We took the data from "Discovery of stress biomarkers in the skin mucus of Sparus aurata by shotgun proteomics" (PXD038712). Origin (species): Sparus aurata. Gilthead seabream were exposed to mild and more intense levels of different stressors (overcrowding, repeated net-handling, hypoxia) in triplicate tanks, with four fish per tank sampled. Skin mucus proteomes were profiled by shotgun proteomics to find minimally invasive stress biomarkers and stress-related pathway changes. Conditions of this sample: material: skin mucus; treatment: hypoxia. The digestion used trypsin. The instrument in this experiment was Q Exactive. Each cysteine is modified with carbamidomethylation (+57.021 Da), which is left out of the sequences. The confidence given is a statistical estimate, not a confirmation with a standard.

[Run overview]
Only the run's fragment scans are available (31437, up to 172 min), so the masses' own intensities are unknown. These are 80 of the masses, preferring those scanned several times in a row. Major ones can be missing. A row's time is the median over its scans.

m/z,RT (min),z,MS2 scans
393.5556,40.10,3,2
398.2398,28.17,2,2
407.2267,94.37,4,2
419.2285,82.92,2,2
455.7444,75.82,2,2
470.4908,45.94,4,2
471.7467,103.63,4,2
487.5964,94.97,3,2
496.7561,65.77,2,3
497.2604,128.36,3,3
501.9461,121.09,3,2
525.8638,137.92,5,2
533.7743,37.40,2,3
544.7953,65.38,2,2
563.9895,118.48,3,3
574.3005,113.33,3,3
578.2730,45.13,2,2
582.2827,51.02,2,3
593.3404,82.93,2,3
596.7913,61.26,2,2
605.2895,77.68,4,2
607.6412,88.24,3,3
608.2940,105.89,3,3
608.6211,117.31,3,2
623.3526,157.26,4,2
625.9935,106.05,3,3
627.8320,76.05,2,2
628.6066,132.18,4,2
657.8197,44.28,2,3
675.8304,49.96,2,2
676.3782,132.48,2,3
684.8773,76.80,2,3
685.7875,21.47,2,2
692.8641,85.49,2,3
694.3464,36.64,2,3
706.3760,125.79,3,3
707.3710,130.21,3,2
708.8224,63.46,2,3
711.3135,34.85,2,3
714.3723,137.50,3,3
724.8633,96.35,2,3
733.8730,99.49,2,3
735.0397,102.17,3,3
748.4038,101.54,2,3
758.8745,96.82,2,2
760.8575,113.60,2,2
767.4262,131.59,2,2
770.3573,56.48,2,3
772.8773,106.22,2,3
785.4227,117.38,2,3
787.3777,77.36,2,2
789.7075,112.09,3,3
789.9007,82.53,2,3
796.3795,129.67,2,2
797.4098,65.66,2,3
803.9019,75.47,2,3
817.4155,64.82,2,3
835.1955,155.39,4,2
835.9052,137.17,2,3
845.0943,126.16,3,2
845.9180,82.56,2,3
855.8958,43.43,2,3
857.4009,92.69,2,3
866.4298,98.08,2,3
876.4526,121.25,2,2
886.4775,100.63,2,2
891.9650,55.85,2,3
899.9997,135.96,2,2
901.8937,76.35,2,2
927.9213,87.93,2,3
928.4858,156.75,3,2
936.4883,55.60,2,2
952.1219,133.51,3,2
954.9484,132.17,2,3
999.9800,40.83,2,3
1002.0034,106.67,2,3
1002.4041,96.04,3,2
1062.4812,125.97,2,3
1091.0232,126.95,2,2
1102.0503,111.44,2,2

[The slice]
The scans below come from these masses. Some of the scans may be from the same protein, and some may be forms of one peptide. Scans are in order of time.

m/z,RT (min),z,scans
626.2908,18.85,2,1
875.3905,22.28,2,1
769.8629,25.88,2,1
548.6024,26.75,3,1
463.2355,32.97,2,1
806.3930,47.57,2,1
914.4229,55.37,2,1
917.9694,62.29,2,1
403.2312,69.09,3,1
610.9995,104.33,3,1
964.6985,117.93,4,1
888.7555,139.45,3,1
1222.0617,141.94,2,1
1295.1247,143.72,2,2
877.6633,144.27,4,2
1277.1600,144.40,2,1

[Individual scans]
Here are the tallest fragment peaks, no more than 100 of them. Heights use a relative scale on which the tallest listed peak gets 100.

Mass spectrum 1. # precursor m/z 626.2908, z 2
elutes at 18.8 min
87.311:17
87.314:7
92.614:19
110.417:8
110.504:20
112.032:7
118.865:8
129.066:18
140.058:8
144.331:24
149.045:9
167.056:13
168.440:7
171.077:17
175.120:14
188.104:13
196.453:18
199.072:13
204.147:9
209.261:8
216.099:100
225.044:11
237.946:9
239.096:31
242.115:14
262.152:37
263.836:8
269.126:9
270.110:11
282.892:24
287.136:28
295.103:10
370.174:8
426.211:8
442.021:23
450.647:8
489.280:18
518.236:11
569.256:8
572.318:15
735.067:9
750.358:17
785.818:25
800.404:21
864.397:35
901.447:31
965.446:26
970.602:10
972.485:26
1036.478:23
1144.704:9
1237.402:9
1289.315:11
Sequence: TNATNNM[Oxidation]NLSR (high, 99%)
Protein: E3 ubiquitin-protein ligase (HECTD1, A0A671UDV7)
What each peak is: y1 175.120 | y2 262.152 | y4 489.280 | y6 750.358 | y7 864.397 | y8 965.446 | y9 1036.478 | b2 216.099 | b3 287.136 | y5-64 572.318 | y7-64 800.404 | y8-64 901.447 | y9-64 972.485 | b2-17 199.072 | b3-18 269.126 | b3-17 270.110 | b4-18 370.174 | a2 188.104

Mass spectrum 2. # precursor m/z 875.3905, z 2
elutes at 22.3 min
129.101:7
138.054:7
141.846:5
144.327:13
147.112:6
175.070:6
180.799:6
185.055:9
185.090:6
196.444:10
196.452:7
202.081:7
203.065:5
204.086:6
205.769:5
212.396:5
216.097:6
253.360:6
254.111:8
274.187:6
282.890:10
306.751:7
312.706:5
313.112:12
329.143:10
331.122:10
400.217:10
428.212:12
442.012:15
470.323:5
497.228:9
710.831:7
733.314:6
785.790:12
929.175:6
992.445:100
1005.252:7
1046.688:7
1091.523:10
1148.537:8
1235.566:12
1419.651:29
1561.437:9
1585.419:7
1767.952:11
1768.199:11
Sequence: DSQPSSGVPTSSSQEEK (fairly high, 90%)
Protein: Proline rich coiled-coil 2C (PRRC2C, A0A671UYW5)
What each peak is: y1 147.112 | y9 992.445 | y10 1091.523 | y11 1148.537 | y12 1235.566 | y14 1419.651 | b2 203.065 | b3 331.122 | y1-18 129.101 | b2-18 185.055 | b3-18 313.112 | a2 175.070 | PS internal 185.090 | SQ internal 216.097 | PSSG internal 329.143 | PSSGV internal 428.212

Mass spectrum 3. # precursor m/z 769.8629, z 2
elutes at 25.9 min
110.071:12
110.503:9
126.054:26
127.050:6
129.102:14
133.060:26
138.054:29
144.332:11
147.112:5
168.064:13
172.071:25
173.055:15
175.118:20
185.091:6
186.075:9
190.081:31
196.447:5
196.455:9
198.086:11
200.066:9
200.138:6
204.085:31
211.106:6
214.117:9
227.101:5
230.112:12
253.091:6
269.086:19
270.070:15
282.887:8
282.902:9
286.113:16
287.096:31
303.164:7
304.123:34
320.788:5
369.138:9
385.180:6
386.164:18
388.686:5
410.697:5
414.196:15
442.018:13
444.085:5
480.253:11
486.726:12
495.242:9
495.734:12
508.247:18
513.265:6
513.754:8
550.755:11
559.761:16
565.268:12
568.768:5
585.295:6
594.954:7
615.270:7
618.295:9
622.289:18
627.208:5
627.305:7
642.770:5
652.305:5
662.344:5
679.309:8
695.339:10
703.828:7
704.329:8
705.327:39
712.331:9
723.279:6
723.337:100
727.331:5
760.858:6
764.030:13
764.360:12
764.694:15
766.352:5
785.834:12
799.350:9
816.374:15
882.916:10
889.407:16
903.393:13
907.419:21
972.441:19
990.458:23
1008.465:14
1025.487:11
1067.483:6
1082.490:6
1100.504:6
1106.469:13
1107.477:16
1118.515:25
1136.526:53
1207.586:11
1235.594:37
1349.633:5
Sequence: AAIDHGGTPSTQVNGN (high, 99%)
Protein: PHD finger protein 6 (PHF6, A0A671X141)
What each peak is: y1 133.060 | y2 190.081 | y3 304.123 | y8 816.374 | b5 508.247 | b6 565.268 | b7 622.289 | b8 723.337 | b9^2+ 410.697 | b10 907.419 | b11 1008.465 | b12 1136.526 | b12^2+ 568.768 | b13 1235.594 | b13^2+ 618.295 | b14 1349.633 | b15^2+ 703.828 | y2-18 172.071 | y2-17 173.055 | y3-18 286.113 | y3-17 287.096 | y4-18 385.180 | y4-17 386.164 | y6-17 615.270 | y8-17 799.350 | b8-18 705.327 | b10-18 889.407 | b11-18 990.458 | b11-18^2+ 495.734 | b12-18 1118.515 | b12-18^2+ 559.761 | a5 480.253 | a8 695.339 | precursor-18^2+ 760.858 | PS internal 185.091 | VN internal 214.117 | TQ internal 230.112 | DH internal 253.091 | PSTQ internal 414.196 | PSTQV internal 513.265 | PSTQVN internal 627.305 | imm(H) 110.071 | b15^2+ 13C 704.329

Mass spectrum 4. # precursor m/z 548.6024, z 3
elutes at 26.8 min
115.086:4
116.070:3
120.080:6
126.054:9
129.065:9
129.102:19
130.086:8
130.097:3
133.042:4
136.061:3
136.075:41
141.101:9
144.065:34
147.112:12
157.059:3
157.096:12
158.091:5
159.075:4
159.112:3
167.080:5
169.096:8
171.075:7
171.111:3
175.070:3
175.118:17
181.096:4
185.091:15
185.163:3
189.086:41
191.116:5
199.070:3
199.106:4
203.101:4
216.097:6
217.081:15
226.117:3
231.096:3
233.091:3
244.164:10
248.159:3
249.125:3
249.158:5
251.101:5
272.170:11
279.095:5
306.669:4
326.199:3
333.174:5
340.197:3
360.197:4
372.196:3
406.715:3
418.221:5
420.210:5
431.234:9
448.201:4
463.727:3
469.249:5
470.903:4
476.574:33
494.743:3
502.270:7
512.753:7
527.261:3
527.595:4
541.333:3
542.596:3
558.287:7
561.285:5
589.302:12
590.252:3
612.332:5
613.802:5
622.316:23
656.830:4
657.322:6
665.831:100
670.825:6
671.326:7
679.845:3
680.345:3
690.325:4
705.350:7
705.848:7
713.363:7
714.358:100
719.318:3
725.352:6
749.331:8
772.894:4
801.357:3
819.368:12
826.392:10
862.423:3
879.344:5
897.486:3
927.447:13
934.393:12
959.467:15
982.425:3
Sequence: DTPSQRPLCSAANAR (high, 99%)
Protein: E3 ubiquitin-protein ligase (HECTD1, A0A671UDV7)
What each peak is: y1 175.118 | y3 360.197 | y4 431.234 | y5 502.270 | y6 589.302 | y7 749.331 | y9 959.467 | y10^2+ 558.287 | y11^2+ 622.316 | y12^2+ 665.831 | y13^2+ 714.358 | y13^3+ 476.574 | b2 217.081 | y1-17 158.091 | y11-17^2+ 613.802 | y12-18^2+ 656.830 | y12-17^2+ 657.322 | y13-18^2+ 705.350 | y13-17^2+ 705.848 | b2-18 199.070 | a2 189.086 | precursor-18^3+ 542.596 | PS-28 internal 157.096 | SA internal 159.075 | PS-18 internal 167.080 | TP-28 internal 171.111 | TP-18 internal 181.096 | PS internal 185.091 | TP internal 199.106 | SQ internal 216.097 | SQR internal 372.196 | PSQR internal 469.249 | imm(C(cam)) 133.042

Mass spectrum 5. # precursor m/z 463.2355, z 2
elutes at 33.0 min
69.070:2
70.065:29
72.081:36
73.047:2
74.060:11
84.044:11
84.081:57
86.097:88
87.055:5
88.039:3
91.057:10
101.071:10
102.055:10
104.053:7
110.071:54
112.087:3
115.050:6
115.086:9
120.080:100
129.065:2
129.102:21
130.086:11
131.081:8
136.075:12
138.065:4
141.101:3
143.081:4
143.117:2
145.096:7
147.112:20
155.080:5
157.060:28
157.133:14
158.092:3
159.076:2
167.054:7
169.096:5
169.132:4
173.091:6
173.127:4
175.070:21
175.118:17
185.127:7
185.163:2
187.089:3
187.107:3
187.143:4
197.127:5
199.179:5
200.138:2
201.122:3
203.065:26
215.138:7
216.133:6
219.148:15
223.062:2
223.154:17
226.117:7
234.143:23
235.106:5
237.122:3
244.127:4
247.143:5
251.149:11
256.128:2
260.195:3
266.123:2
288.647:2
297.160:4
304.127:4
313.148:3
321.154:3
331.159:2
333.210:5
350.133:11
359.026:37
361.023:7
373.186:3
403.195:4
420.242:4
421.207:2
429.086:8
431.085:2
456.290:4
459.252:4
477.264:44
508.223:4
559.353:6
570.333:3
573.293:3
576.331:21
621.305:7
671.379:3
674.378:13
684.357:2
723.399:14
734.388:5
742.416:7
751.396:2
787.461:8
Sequence: SDFVGSVSK (high, 99%)
Protein: Caspase-1 (casp1, A8E0J8)
What each peak is: y1 147.112 | y2 234.143 | y3 333.210 | y4 420.242 | y5 477.264 | y6 576.331 | y7 723.399 | b2 203.065 | b3 350.133 | y1-18 129.102 | y1-17 130.086 | y2-18 216.133 | y5-18 459.252 | a2 175.070 | VGS-18 internal 226.117 | VGS internal 244.127 | GSVS internal 331.159 | imm(V) 72.081 | imm(K-17) 84.081 | imm(D) 88.039 | imm(F) 120.080

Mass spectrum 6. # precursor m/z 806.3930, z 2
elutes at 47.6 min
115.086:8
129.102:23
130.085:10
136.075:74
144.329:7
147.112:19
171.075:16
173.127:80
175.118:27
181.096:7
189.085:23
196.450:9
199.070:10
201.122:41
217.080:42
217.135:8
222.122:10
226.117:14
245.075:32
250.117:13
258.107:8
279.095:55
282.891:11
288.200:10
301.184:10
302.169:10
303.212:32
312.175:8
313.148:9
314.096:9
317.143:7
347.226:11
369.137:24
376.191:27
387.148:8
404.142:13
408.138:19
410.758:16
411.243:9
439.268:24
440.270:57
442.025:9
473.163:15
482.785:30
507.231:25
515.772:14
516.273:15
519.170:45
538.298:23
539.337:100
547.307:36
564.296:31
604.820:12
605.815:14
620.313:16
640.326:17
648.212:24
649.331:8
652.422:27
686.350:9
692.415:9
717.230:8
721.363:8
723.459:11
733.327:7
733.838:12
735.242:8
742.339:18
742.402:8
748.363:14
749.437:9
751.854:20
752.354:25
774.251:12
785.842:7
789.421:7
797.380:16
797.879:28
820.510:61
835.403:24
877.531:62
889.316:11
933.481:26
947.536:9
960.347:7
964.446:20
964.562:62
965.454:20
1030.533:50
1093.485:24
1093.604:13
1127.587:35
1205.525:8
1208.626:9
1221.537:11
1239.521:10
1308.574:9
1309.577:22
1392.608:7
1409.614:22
Sequence: [Gln->pyro-Glu]-QEYDESGPAIVHRK (high, 99%)
Protein: Actin, non-muscle 6.2 (LOC115581364, A0A671UDE5)
What each peak is: y1 147.112 | y2 303.212 | y3 440.270 | y4 539.337 | y5 652.422 | y6 723.459 | y7 820.510 | y7^2+ 410.758 | y8 877.531 | y8^2+ 439.268 | y9 964.562 | y9^2+ 482.785 | y10 1093.604 | y10^2+ 547.307 | y11 1208.626 | y11^2+ 604.820 | y12^2+ 686.350 | b3 404.142 | b4 519.170 | b5 648.212 | b6 735.242 | b8 889.316 | b9 960.347 | b13^2+ 733.327 | y1-18 129.102 | y1-17 130.085 | y9-17 947.536 | y10-18^2+ 538.298 | b6-18 717.230 | b7-18 774.251 | precursor-18^2+ 797.380 | precursor-17^2+ 797.879 | ES-28 internal 189.085 | ES-18 internal 199.070 | ES internal 217.080 | GPA internal 226.117 | DE internal 245.075 | YD internal 279.095 | SGPA internal 313.148 | EYD internal 408.138 | imm(Y) 136.075
Apparently also in the isolation window: TVTSQEENTLMSNR/2 at m/z 805.38, with y1 175.118 | b2 201.122 | b3 302.169 | y3 376.191 | y4 507.231 | y5 620.313 | y6 721.363 | y7 835.403 | y8 964.446 | y9 1093.485 | y10 1221.537 | y11 1308.574

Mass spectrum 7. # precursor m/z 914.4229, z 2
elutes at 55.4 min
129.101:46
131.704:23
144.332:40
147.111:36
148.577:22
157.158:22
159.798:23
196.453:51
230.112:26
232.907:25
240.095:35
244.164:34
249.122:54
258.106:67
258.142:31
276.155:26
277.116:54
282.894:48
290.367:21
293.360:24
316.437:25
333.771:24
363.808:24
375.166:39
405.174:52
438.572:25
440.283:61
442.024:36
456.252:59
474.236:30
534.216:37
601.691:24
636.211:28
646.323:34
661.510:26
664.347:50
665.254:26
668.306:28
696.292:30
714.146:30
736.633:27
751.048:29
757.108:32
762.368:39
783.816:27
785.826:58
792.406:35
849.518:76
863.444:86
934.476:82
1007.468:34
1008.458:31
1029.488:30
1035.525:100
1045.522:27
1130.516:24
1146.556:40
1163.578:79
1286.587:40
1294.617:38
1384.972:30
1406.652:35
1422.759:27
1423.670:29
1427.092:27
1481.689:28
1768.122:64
Sequence: FEQEMQTAAQSSTLEK (high, 99%)
Protein: Actin, non-muscle 6.2 (LOC115581364, A0A671UDE5)
What each peak is: y1 147.111 | y2 276.155 | y6 664.347 | y7 792.406 | y8 863.444 | y9 934.476 | y10 1035.525 | y11 1163.578 | y12 1294.617 | y13 1423.670 | b2 277.116 | b3 405.174 | b4 534.216 | b5 665.254 | y1-18 129.101 | y2-18 258.142 | y11-17 1146.556 | y13-17 1406.652 | a2 249.122

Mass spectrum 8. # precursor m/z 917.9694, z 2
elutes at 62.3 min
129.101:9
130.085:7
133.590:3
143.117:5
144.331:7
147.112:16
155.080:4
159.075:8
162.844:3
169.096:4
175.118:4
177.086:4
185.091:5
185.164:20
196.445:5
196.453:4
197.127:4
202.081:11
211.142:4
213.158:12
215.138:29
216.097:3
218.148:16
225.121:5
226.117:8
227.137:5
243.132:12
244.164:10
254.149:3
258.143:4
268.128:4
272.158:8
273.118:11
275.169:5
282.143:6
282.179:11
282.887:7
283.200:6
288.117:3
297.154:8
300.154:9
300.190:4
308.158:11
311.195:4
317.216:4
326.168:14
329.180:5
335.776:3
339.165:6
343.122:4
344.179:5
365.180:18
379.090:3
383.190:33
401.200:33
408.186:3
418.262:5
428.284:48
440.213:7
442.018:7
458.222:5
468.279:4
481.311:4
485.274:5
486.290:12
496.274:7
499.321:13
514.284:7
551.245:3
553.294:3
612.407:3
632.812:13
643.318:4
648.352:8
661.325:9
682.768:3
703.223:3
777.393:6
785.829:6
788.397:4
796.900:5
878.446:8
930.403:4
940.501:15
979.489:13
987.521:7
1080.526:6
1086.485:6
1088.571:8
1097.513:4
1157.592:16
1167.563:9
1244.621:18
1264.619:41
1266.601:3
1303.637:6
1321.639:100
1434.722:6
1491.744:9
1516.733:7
Sequence: EITGIGPSTTTETETVAK (high, 99%)
Protein: VPS26, retromer complex component A (VPS26A, A0A671Y5B4)
What each peak is: y1 147.112 | y2 218.148 | y3 317.216 | y4 418.262 | y6 648.352 | y7 777.393 | y8 878.446 | y9 979.489 | y10 1080.526 | y11 1167.563 | y12 1264.619 | y12^2+ 632.812 | y13 1321.639 | y13^2+ 661.325 | y14 1434.722 | y15 1491.744 | y16^2+ 796.900 | b2 243.132 | b3 344.179 | b4 401.200 | b5 514.284 | y1-18 129.101 | y1-17 130.085 | y3-17 300.190 | y13-18 1303.637 | b2-18 225.121 | b3-18 326.168 | b4-18 383.190 | b5-18 496.274 | b6-18 553.294 | a2 215.138 | a5 486.290 | GP internal 155.080 | TG internal 159.075 | PS internal 185.091 | ITG-18 internal 254.149 | ITG internal 272.158 | TGIG internal 329.180

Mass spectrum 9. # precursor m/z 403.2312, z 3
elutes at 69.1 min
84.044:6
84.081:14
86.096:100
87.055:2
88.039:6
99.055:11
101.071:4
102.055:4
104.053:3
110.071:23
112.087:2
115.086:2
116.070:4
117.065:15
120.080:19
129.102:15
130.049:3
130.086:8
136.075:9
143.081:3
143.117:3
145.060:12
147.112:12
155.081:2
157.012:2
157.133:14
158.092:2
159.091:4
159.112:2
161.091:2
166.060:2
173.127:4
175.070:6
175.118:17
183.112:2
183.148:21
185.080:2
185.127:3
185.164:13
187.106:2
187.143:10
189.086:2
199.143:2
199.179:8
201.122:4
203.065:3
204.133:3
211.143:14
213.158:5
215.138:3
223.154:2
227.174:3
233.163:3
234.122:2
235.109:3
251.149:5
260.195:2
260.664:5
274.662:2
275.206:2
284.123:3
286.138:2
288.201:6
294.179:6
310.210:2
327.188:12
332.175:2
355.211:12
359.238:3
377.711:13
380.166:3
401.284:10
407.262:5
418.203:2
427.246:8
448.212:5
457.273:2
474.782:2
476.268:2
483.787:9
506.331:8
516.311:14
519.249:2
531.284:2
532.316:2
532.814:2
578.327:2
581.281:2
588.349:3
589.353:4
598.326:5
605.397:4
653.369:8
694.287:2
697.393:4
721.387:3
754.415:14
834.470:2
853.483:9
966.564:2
Sequence: GSPLVTHDLLR (high, 99%)
Protein: E3 ubiquitin-protein ligase (HECTD1, A0A671UDV7)
What each peak is: y1 175.118 | y2 288.201 | y3 401.284 | y4 516.311 | y5 653.369 | y5^2+ 327.188 | y6 754.415 | y6^2+ 377.711 | y7 853.483 | y7^2+ 427.246 | y8 966.564 | y8^2+ 483.787 | y9^2+ 532.316 | y9^3+ 355.211 | b2 145.060 | y1-17 158.092 | y8-18^2+ 474.782 | a2 117.065 | VT-28 internal 173.127 | VT-18 internal 183.112 | PL-28 internal 183.148 | LV-28 internal 185.164 | LL-28 internal 199.179 | VT internal 201.122 | PL internal 211.143 | LV internal 213.158 | LL internal 227.174 | PLV internal 310.210 | imm(L/I) 86.096 | imm(D) 88.039 | imm(H) 110.071 | imm(R-17) 112.087 | y9^2+ 13C 532.814

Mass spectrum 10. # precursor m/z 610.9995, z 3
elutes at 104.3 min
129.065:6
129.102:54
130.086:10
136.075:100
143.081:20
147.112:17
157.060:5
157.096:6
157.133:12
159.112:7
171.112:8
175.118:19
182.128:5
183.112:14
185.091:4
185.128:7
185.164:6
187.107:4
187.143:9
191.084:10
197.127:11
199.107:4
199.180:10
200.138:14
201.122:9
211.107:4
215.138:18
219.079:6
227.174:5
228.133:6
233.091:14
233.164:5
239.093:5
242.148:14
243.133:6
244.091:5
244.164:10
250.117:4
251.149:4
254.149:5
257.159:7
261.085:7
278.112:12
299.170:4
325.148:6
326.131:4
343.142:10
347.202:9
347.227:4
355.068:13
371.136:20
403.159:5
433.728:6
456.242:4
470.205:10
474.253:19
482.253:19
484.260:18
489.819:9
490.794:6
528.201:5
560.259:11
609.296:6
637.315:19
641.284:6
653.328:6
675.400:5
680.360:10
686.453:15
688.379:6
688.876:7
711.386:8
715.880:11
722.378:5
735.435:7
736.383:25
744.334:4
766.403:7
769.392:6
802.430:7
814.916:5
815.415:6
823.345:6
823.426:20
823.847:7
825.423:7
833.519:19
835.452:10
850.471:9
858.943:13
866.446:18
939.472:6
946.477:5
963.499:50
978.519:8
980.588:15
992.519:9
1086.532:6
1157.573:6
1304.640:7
Sequence: QVDLGGGLKPPGFYVQR (fairly high, 90%)
Protein: E3 ubiquitin-protein ligase (HECTD1, A0A671UDV7)
What each peak is: y1 175.118 | y6 769.392 | y7 866.446 | y7^2+ 433.728 | y8 963.499 | y8^2+ 482.253 | y13^2+ 688.379 | y15^2+ 802.430 | b2 228.133 | b4 456.242 | y8-17 946.477 | b2-17 211.107 | b3-18 325.148 | b3-17 326.131 | b7-18 609.296 | b8-18 722.378 | b9-18 850.471 | a2 200.138 | imm(Y) 136.075 | y13^2+ 13C 688.876
Apparently also in the isolation window: YNSMSDSTHLFAFNNVQHATR/4 at m/z 610.78, with b2 278.112 | y3 347.202 | y4 484.260 | y6 711.386 | y7 825.423 | y8 939.472 | y9 1086.532 | y10 1157.573 | y11 1304.640

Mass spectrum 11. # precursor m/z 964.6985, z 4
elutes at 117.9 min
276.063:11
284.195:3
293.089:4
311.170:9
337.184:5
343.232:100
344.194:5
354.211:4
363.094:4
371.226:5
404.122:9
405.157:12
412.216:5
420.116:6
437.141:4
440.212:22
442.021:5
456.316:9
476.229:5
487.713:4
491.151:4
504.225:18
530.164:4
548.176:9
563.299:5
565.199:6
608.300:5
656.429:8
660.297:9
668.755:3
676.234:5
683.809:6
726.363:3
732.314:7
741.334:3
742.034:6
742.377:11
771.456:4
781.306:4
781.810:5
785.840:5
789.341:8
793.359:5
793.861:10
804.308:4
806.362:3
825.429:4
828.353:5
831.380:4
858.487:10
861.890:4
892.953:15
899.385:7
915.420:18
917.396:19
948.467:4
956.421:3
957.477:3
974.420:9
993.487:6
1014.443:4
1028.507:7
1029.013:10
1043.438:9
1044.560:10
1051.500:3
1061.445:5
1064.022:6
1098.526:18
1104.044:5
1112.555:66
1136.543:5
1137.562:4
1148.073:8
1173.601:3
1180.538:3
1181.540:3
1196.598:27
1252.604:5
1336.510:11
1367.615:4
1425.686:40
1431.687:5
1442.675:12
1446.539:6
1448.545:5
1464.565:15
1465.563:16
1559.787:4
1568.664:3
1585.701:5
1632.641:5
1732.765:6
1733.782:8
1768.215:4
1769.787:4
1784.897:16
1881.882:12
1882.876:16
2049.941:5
Sequence: LGLSCEEQGSCDQPAPAAAEPQKEEEWSDSLIPVK (high, 99%)
Protein: a variant or close relative of Caspase-1 (casp1, A8E0J8)
What each peak is: y3 343.232 | y4 456.316 | y6 656.429 | y7 771.456 | y8 858.487 | y9 1044.560 | y10 1173.601 | y12 1431.687 | y13 1559.787 | y15 1784.897 | y15^2+ 892.953 | y16^2+ 957.477 | y18^2+ 1028.507 | y19^2+ 1064.022 | y20^2+ 1112.555 | y20^3+ 742.034 | y21^2+ 1148.073 | y22^2+ 1196.598 | b3 284.195 | b4 371.226 | b6 660.297 | b7 789.341 | b8 917.396 | b9 974.420 | b10 1061.445 | b12 1336.510 | b13 1464.565 | b15 1632.641 | y16-18^2+ 948.467 | y20-17^2+ 1104.044 | b8-18 899.385 | b10-18 1043.438 | b13-18 1446.539 | CD internal 276.063 | APAA internal 311.170 | PAPA internal 337.184 | PQK internal 354.211 | SCD internal 363.094 | CDQ internal 404.122 | GSCD internal 420.116 | PAAAE internal 440.212 | SCDQ internal 491.151 | PQKEEE internal 741.334 | y18^2+ 13C 1029.013 | b13 13C 1465.563
Apparently also in the isolation window: VPFCPMVGSEVYSSEIK/2 at m/z 964.96, with b3 344.194 | b4 504.225 | y5 563.299 | y6 726.363 | b6 732.314 | y7 825.429 | b7 831.380 | y10 1098.526 | y13 1425.686

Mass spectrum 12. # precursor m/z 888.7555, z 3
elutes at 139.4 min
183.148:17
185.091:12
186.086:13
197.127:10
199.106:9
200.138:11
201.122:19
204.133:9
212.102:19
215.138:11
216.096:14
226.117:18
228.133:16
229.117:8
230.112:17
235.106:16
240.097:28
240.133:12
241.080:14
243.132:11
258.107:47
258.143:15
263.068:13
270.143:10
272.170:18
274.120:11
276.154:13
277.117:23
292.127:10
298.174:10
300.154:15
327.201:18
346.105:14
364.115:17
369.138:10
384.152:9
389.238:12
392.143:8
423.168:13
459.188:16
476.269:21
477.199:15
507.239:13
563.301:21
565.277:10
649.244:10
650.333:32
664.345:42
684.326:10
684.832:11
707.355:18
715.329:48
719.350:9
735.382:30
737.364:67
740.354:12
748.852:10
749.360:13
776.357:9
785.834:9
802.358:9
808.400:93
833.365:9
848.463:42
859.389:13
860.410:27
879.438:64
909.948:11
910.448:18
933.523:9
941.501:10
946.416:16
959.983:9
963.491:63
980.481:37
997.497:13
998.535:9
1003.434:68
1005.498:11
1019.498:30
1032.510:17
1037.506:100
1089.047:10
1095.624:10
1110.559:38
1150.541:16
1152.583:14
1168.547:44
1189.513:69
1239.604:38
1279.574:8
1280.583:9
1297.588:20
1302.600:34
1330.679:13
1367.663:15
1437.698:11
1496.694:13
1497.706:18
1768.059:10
Sequence: KLCYVALDFEQEMGTAASSSSLEK (high, 99%)
Protein: a variant or close relative of Actin, non-muscle 6.2 (LOC115581364, A0A671UDE5)
What each peak is: y2 276.154 | y3 389.238 | y4 476.269 | y5 563.301 | y6 650.333 | y7 737.364 | y8 808.400 | y9 879.438 | y10 980.481 | y11 1037.506 | y12 1168.547 | y13 1297.588 | b4 565.277 | b5 664.345 | b6 735.382 | b7 848.463 | b8 963.491 | b9 1110.559 | b10 1239.604 | b11 1367.663 | b11^2+ 684.326 | b12 1496.694 | b12^2+ 748.852 | y2-18 258.143 | y7-18 719.350 | y11-18 1019.498 | y12-18 1150.541 | y13-18 1279.574 | SL internal 201.122 | GTA-18 internal 212.102 | LE-28 internal 215.138 | LD internal 229.117 | GTA internal 230.112 | EQ-18 internal 240.097 | LE internal 243.132 | EQ internal 258.107 | LC internal 274.120 | FE internal 277.117 | ALD internal 300.154 | DFE internal 392.143 | CYV internal 423.168 | b11^2+ 13C 684.832 | b12^2+ 13C 749.360 | y13-18 13C 1280.583 | b12 13C 1497.706

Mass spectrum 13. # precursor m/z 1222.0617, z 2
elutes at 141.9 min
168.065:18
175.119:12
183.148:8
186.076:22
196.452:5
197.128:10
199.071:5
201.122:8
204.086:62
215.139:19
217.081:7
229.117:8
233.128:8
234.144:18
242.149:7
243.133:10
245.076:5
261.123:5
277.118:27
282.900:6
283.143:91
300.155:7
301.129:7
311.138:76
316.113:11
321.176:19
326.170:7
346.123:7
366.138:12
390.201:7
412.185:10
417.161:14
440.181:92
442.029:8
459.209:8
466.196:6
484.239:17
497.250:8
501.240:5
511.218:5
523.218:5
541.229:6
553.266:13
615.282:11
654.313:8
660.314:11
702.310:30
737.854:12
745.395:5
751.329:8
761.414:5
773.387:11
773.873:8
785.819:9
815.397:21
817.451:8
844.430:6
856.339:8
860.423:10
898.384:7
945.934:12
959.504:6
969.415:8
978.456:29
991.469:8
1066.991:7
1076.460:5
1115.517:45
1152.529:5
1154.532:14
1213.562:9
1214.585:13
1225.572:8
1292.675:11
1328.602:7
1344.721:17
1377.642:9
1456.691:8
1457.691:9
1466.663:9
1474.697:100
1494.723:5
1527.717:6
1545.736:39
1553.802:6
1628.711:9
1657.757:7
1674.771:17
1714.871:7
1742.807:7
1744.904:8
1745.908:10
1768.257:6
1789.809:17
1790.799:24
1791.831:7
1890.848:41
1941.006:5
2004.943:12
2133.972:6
Sequence: YFEITDEAPYVHYLSMYSSK (high, 99%)
Protein: Coronin (coro1a, A0A671Y936)
What each peak is: y2 234.144 | y3 321.176 | y4 484.239 | y5 615.282 | y6 702.310 | y7 815.397 | y8 978.456 | y9 1115.517 | y10 1214.585 | y11 1377.642 | y12 1474.697 | y12^2+ 737.854 | y13 1545.736 | y14 1674.771 | y15 1789.809 | y16 1890.848 | y16^2+ 945.934 | y18^2+ 1066.991 | b2 311.138 | b3 440.181 | b4 553.266 | b5 654.313 | b7 898.384 | b8 969.415 | b11 1328.602 | b13 1628.711 | y12-18 1456.691 | y12-17 1457.691 | y13-18 1527.717 | y14-17 1657.757 | b6-18 751.329 | a2 283.143 | a3 412.185 | IT-18 internal 197.128 | TD-18 internal 199.071 | LS internal 201.122 | IT internal 215.139 | TD internal 217.081 | PY-28 internal 233.128 | EI internal 243.133 | DE internal 245.076 | PY internal 261.123 | FE internal 277.118 | HY internal 301.129 | DEA internal 316.113 | TDE internal 346.123 | FEI internal 390.201 | TDEA internal 417.161 | EITD internal 459.209 | PYVH internal 497.250 | PYVHY internal 660.314 | y15 13C 1790.799

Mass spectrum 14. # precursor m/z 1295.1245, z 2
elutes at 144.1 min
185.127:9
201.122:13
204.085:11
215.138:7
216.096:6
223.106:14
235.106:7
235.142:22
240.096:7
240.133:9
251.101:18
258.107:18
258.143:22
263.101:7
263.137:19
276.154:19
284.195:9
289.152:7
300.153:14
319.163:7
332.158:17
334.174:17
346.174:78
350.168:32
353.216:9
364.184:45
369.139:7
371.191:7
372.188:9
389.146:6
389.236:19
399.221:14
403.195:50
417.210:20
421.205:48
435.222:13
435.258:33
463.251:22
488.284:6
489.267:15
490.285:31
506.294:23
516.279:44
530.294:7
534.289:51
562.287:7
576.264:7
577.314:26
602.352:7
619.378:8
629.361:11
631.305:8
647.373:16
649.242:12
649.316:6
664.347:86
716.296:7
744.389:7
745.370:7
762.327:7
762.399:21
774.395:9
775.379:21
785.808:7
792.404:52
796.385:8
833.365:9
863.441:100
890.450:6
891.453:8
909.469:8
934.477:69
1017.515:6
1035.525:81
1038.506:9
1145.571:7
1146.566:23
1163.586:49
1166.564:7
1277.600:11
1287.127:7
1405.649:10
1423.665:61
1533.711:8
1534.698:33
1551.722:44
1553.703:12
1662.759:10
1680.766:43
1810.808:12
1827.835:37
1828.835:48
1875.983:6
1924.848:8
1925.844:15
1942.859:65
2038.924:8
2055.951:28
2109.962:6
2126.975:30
Relative to scan 7, this peptide measures about 761.40 Da heavier. Recurring here: scan 7's y2, y6, y7, y8, y9, y10, y11 and y13. Moved by the same mass: that scan's b2 to 1038.506 (b9 here), b3 to 1166.564 (b10 here).
Sequence: LSYVALDFEQEMQTAAQSSTLEK (high, 99%)
Protein: Actin, non-muscle 6.2 (LOC115581364, A0A671UDE5)
What each peak is: y2 276.154 | y3 389.236 | y4 490.285 | y5 577.314 | y6 664.347 | y7 792.404 | y8 863.441 | y9 934.477 | y10 1035.525 | y11 1163.586 | y13 1423.665 | y14 1551.722 | y15 1680.766 | y16 1827.835 | y17 1942.859 | y18 2055.951 | y19 2126.975 | b2 201.122 | b3 364.184 | b4 463.251 | b5 534.289 | b6 647.373 | b7 762.399 | b8 909.469 | b9 1038.506 | b10 1166.564 | y2-18 258.143 | y7-18 774.395 | y7-17 775.379 | y10-18 1017.515 | y11-18 1145.571 | y11-17 1146.566 | y13-18 1405.649 | y14-18 1533.711 | y14-17 1534.698 | y15-18 1662.759 | y16-17 1810.808 | y17-18 1924.848 | y17-17 1925.844 | y18-17 2038.924 | y19-17 2109.962 | b3-18 346.174 | b5-18 516.279 | b6-18 629.361 | b7-18 744.389 | b8-18 891.453 | b11-18 1277.600 | a4 435.258 | a5 506.294 | a6 619.378 | AL internal 185.127 | TL internal 215.138 | QS internal 216.096 | SY-28 internal 223.106 | DF-28 internal 235.106 | YV-28 internal 235.142 | EQ-18 internal 240.096 | SY internal 251.101 | EQ internal 258.107 | DF internal 263.101 | YV internal 263.137 | VAL internal 284.195 | ALD internal 300.153 | SYV-18 internal 332.158 | YVA internal 334.174 | SYV internal 350.168 | QTAA internal 372.188 | QEM internal 389.146 | VALD internal 399.221 | SYVA internal 421.205 | y16 13C 1828.835

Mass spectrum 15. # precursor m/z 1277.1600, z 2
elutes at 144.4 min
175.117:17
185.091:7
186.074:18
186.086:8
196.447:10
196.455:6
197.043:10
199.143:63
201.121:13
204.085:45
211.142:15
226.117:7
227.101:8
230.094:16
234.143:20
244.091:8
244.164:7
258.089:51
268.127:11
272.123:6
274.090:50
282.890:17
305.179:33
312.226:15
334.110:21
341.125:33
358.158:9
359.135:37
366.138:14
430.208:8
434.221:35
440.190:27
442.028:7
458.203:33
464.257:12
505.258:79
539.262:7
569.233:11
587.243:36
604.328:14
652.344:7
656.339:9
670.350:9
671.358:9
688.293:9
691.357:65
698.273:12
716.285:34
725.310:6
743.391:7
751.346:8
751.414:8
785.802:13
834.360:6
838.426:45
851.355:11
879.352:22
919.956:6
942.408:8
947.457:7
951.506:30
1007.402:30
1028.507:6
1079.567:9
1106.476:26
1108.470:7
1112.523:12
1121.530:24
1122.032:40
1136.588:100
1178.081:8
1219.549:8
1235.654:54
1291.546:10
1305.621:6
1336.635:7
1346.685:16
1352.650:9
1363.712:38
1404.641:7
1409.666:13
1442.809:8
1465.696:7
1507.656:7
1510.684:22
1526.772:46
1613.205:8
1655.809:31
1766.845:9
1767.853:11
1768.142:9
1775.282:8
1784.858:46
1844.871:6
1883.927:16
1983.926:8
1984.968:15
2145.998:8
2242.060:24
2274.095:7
Sequence: VVLPCTVEEYQVGQLFSVAEASK (fairly high, 90%)
Protein: Phosphatidylinositol transfer protein beta isoform (LOC115582027, A0A671YA58)
What each peak is: y2 234.143 | y3 305.179 | y4 434.221 | y5 505.258 | y6 604.328 | y7 691.357 | y8 838.426 | y9 951.506 | y10 1079.567 | y11 1136.588 | y12 1235.654 | y13 1363.712 | y14 1526.772 | y15 1655.809 | y16 1784.858 | y17 1883.927 | y18 1984.968 | y20 2242.060 | y20^2+ 1121.530 | y21^2+ 1178.081 | b2 199.143 | b3 312.226 | b6 670.350 | y13-17 1346.685 | y16-18 1766.845 | y20-18^2+ 1112.523 | b6-18 652.344 | b7-18 751.414 | GQ internal 186.086 | TV internal 201.121 | LP internal 211.142 | PC-28 internal 230.094 | PC internal 258.089 | AEA internal 272.123 | PCT-18 internal 341.125 | VEE internal 358.158 | PCT internal 359.135 | PCTV internal 458.203 | PCTVE internal 587.243 | PCTVEE internal 716.285 | y20^2+ 13C 1122.032 | y16-18 13C 1767.853

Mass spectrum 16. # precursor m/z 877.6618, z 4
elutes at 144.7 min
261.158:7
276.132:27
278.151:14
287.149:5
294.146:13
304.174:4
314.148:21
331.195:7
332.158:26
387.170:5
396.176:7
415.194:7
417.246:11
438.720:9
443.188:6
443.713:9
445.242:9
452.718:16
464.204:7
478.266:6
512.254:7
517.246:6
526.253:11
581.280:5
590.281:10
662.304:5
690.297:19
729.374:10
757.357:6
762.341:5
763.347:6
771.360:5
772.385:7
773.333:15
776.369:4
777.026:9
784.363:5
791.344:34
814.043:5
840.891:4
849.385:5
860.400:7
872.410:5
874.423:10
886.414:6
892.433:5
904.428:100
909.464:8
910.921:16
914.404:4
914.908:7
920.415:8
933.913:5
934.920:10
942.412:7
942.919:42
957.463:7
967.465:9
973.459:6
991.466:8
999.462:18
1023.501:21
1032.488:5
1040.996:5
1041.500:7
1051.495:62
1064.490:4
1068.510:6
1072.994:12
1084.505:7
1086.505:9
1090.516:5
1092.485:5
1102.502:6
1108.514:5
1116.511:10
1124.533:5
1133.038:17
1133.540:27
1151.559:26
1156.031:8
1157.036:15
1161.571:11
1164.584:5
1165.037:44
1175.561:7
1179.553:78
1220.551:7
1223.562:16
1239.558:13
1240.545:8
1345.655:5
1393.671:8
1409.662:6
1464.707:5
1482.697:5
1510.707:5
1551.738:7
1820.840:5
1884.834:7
Sequence: FRCPETLFQPSFIGM[Oxidation]ESAGIHETTYNSIMK (fairly high, 95%)
Protein: Actin, non-muscle 6.2 (LOC115581364, A0A671UDE5)
What each peak is: y2 278.151 | y4 478.266 | y8 957.463 | y9 1086.505 | y10 1223.562 | y12 1393.671 | y13 1464.707 | y14 1551.738 | y14^2+ 776.369 | y15^2+ 840.891 | y16^2+ 914.404 | y17 1884.834 | y17^2+ 942.919 | y18^2+ 999.462 | y19^2+ 1072.994 | y20^2+ 1116.511 | y21^2+ 1165.037 | y21^3+ 777.026 | y25^2+ 1409.662 | b2 304.174 | b3 464.204 | b5 690.297 | b6 791.344 | b6^2+ 396.176 | b7 904.428 | b7^2+ 452.718 | b8 1051.495 | b8^2+ 526.253 | b9 1179.553 | b9^2+ 590.281 | b12 1510.707 | y17-64 1820.840 | y17-64^2+ 910.921 | y17-18^2+ 933.913 | y18-64^2+ 967.465 | y19-64^2+ 1040.996 | y19-17^2+ 1064.490 | y20-64^2+ 1084.505 | y21-64^2+ 1133.038 | y21-18^2+ 1156.031 | y22-17^2+ 1220.551 | b2-17 287.149 | b6-18 773.333 | b6-18^2+ 387.170 | b7-18 886.414 | b7-18^2+ 443.713 | b8-18^2+ 517.246 | b9-18^2+ 581.280 | a5 662.304 | a6 763.347 | a8 1023.501 | a9 1151.559 | LF internal 261.158 | FQ internal 276.132 | PSF-18 internal 314.148 | PSF internal 332.158 | PSFI internal 445.242 | y16^2+ 13C 914.908 | y19-64^2+ 13C 1041.500 | y21-64^2+ 13C 1133.540

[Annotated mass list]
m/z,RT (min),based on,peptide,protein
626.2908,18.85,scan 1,TNATNNM[Oxidation]NLSR,HECTD1
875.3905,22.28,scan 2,DSQPSSGVPTSSSQEEK,PRRC2C
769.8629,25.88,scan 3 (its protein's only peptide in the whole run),AAIDHGGTPSTQVNGN,PHF6 (rests on one peptide)
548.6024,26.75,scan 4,DTPSQRPLCSAANAR,HECTD1
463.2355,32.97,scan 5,SDFVGSVSK,casp1
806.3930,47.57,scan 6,[Gln->pyro-Glu]-QEYDESGPAIVHRK,"Actin, non-muscle 6.2 (A0A671UDE5)"
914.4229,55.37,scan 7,FEQEMQTAAQSSTLEK,"Actin, non-muscle 6.2 (A0A671UDE5)"
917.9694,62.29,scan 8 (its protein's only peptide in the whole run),EITGIGPSTTTETETVAK,VPS26A (rests on one peptide)
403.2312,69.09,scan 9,GSPLVTHDLLR,HECTD1
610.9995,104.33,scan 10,QVDLGGGLKPPGFYVQR,HECTD1
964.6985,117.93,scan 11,LGLSCEEQGSCDQPAPAAAEPQKEEEWSDSLIPVK,a variant or close relative of casp1
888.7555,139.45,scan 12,KLCYVALDFEQEMGTAASSSSLEK,"a variant or close relative of Actin, non-muscle 6.2 (A0A671UDE5)"
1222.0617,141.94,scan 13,YFEITDEAPYVHYLSMYSSK,coro1a
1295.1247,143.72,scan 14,LSYVALDFEQEMQTAAQSSTLEK,"Actin, non-muscle 6.2 (A0A671UDE5)"
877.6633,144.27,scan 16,FRCPETLFQPSFIGM[Oxidation]ESAGIHETTYNSIMK,"Actin, non-muscle 6.2 (A0A671UDE5)"
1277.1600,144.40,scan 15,VVLPCTVEEYQVGQLFSVAEASK,Phosphatidylinositol transfer protein beta isoform (A0A671YA58)

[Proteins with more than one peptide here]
- Scans 1, 4, 9 and 10: 4 peptides of E3 ubiquitin-protein ligase (HECTD1, A0A671UDV7). These scans cover residues 289-299, 1555-1569, 1612-1622 and 2162-2178 of its 2578 residues.
- Scans 5 and 11: 2 peptides of Caspase-1 (casp1, A8E0J8) or of its close relatives.
- Scans 6, 7, 12, 14 and 16: 5 peptides of Actin, non-muscle 6.2 (LOC115581364, A0A671UDE5) or of its close relatives.